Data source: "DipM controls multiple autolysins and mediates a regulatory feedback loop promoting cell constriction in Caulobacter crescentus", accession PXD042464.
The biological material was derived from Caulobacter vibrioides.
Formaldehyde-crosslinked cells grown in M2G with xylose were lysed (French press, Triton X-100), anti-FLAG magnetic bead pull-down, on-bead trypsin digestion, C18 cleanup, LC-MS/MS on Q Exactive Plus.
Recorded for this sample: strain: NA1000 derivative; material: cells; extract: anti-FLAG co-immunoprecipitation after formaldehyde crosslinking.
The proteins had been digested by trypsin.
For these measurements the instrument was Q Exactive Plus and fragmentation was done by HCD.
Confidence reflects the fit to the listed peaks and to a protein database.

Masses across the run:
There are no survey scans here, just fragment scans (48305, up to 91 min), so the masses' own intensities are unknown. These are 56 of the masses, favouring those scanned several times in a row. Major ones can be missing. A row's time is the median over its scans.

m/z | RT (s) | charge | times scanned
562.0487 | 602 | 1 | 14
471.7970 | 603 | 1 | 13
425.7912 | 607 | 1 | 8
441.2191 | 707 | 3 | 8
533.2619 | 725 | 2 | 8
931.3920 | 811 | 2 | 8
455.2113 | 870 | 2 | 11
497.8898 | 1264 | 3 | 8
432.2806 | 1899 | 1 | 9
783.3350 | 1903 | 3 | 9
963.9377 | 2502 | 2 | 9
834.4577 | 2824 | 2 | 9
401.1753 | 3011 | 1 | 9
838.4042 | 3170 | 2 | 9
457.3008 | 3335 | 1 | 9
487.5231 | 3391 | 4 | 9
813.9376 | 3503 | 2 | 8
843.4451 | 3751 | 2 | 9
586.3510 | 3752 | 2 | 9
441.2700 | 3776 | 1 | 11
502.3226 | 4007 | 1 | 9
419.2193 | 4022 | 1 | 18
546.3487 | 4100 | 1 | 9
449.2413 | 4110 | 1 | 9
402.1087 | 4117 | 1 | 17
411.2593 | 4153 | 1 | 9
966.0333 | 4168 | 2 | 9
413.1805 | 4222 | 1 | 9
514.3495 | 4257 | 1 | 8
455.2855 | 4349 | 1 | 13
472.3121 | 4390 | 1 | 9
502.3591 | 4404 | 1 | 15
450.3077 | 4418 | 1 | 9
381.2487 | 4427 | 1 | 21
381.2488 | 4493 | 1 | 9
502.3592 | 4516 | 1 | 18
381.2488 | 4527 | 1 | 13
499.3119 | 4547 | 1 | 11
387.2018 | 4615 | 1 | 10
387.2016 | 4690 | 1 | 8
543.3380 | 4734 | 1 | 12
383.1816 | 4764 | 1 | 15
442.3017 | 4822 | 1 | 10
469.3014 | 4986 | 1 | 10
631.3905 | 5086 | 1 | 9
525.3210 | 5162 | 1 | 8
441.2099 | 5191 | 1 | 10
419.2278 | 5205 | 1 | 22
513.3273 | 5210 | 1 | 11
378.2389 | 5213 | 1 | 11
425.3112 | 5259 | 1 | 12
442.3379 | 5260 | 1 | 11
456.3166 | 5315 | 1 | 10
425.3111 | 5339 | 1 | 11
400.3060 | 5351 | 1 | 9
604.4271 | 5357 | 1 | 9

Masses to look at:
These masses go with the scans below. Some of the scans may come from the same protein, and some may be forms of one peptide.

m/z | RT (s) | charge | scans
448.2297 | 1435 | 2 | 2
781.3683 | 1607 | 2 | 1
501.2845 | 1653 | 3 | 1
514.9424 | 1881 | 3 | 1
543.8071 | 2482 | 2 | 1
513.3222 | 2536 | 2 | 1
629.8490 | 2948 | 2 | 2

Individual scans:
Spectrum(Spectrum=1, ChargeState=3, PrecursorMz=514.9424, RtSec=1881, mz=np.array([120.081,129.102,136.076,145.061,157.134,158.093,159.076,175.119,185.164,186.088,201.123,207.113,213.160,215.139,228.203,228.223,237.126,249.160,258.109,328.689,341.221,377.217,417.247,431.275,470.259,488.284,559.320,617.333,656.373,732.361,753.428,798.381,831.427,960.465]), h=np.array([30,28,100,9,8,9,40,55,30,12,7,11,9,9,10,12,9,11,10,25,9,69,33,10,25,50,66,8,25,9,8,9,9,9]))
Best hit: IVQELESGQAALER (0.99)
Annotated peaks:
175.119: y1
417.247: y3
488.284: y4
559.320: y5
831.427: y8
960.465: y9
213.160: b2
341.221: b3
470.259: b4
158.093: y1-NH3
185.164: a2

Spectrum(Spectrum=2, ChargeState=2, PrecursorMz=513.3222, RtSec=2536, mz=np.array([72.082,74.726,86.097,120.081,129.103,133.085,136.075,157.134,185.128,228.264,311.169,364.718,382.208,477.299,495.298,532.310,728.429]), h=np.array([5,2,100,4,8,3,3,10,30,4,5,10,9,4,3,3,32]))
Best hit: LAIPVNALSK (0.90)
Annotated peaks:
532.310: y5
728.429: y7
364.718: y7(2+)
185.128: b2
129.103: y1-H2O
157.134: a2
311.169: internal PVN
382.208: internal PVNA
72.082: imm(V)
86.097: imm(L/I)

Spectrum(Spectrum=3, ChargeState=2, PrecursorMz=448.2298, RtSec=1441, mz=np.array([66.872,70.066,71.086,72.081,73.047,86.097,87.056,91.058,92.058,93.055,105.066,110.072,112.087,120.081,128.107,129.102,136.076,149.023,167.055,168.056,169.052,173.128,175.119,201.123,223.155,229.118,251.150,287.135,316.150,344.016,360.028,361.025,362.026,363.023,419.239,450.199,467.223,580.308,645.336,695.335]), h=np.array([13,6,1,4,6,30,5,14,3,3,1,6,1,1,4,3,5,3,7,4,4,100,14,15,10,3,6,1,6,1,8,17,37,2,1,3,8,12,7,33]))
Best hit: SIDIYER (0.98)
Annotated peaks:
175.119: y1
467.223: y3
580.308: y4
695.335: y5
201.123: b2
316.150: b3
287.135: y2-NH3
450.199: y3-NH3
173.128: a2
229.118: internal ID
86.097: imm(L/I)
112.087: imm(R-NH3)
136.076: imm(Y)

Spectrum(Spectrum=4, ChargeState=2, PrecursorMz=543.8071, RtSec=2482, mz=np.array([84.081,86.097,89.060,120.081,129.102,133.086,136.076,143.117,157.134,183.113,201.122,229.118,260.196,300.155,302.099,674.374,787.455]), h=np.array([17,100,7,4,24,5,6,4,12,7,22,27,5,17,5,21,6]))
Best hit: LDAIDGELLK (0.90)
Annotated peaks:
260.196: y2
674.374: y6
787.455: y7
229.118: b2
300.155: b3
129.102: y1-H2O
201.122: a2
302.099: internal DGE
84.081: imm(K-NH3)
86.097: imm(L/I)

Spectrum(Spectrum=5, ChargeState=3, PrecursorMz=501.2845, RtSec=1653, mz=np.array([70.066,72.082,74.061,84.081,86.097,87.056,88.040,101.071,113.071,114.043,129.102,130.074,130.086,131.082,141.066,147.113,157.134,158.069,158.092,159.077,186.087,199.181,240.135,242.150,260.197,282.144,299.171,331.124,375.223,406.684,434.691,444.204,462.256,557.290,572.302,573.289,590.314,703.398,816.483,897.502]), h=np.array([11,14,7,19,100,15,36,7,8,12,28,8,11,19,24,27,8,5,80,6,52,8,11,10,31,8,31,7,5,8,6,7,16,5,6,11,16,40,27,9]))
Best hit: unassigned
Part of the spectrum fits: NALLQSDLK (2+, m/z 501.28): y1 147.113, b2 186.087, y2 260.197, b3 299.171, y3 375.223, y4 462.256, y5 590.314, y6 703.398, y7 816.483

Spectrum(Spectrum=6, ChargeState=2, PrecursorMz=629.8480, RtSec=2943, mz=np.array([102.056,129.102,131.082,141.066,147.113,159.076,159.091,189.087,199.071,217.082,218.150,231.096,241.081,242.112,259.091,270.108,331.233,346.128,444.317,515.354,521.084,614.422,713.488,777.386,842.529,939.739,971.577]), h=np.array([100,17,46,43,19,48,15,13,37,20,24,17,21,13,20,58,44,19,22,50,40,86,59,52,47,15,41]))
Best hit: ASEEEVVALLAK (0.99)
Annotated peaks:
147.113: y1
218.150: y2
331.233: y3
444.317: y4
515.354: y5
614.422: y6
713.488: y7
842.529: y8
971.577: y9
159.076: b2
129.102: y1-H2O
141.066: b2-H2O
270.108: b3-H2O
131.082: a2
189.087: internal SE-CO
199.071: internal SE-H2O
217.082: internal SE
231.096: internal EE-CO
241.081: internal EE-H2O
259.091: internal EE
102.056: imm(E)

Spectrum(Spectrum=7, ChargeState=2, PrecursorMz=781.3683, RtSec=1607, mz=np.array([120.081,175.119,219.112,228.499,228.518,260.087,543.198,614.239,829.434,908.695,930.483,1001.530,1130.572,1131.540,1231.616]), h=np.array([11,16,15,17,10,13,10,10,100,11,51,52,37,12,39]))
Best hit: GSDATEATPSLEEVR (0.99)
Annotated peaks:
175.119: y1
829.434: y7
930.483: y8
1001.530: y9
1130.572: y10
1231.616: y11
260.087: b3
543.198: b6-H2O
614.239: b7-H2O

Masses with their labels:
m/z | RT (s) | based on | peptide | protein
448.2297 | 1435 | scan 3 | SIDIYER | xseB
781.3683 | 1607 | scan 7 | GSDATEATPSLEEVR | chorismate mutase (A0A0H3C8Q9)
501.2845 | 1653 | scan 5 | not assigned | -
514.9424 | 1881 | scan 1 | IVQELESGQAALER | xseB
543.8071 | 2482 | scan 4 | LDAIDGELLK | chorismate mutase (A0A0H3C8Q9)
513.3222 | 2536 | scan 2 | LAIPVNALSK | Uncharacterized protein (A0A0H3C499)
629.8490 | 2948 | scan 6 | ASEEEVVALLAK | Uncharacterized protein (A0A0H3C499)

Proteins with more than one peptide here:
- Scans 1 and 3: 2 peptides of Exodeoxyribonuclease 7 small subunit (xseB, B8GXC6). These scans cover residues 26-46 of its 84 residues.
- Scans 2 and 6: 2 peptides of Uncharacterized protein (CCNA_00318, A0A0H3C499). These scans cover residues 2-13 and 151-160 of its 319 residues.
- Scans 4 and 7: 2 peptides of chorismate mutase (CCNA_02305, A0A0H3C8Q9). These scans cover residues 2-16 and 19-28 of its 266 residues.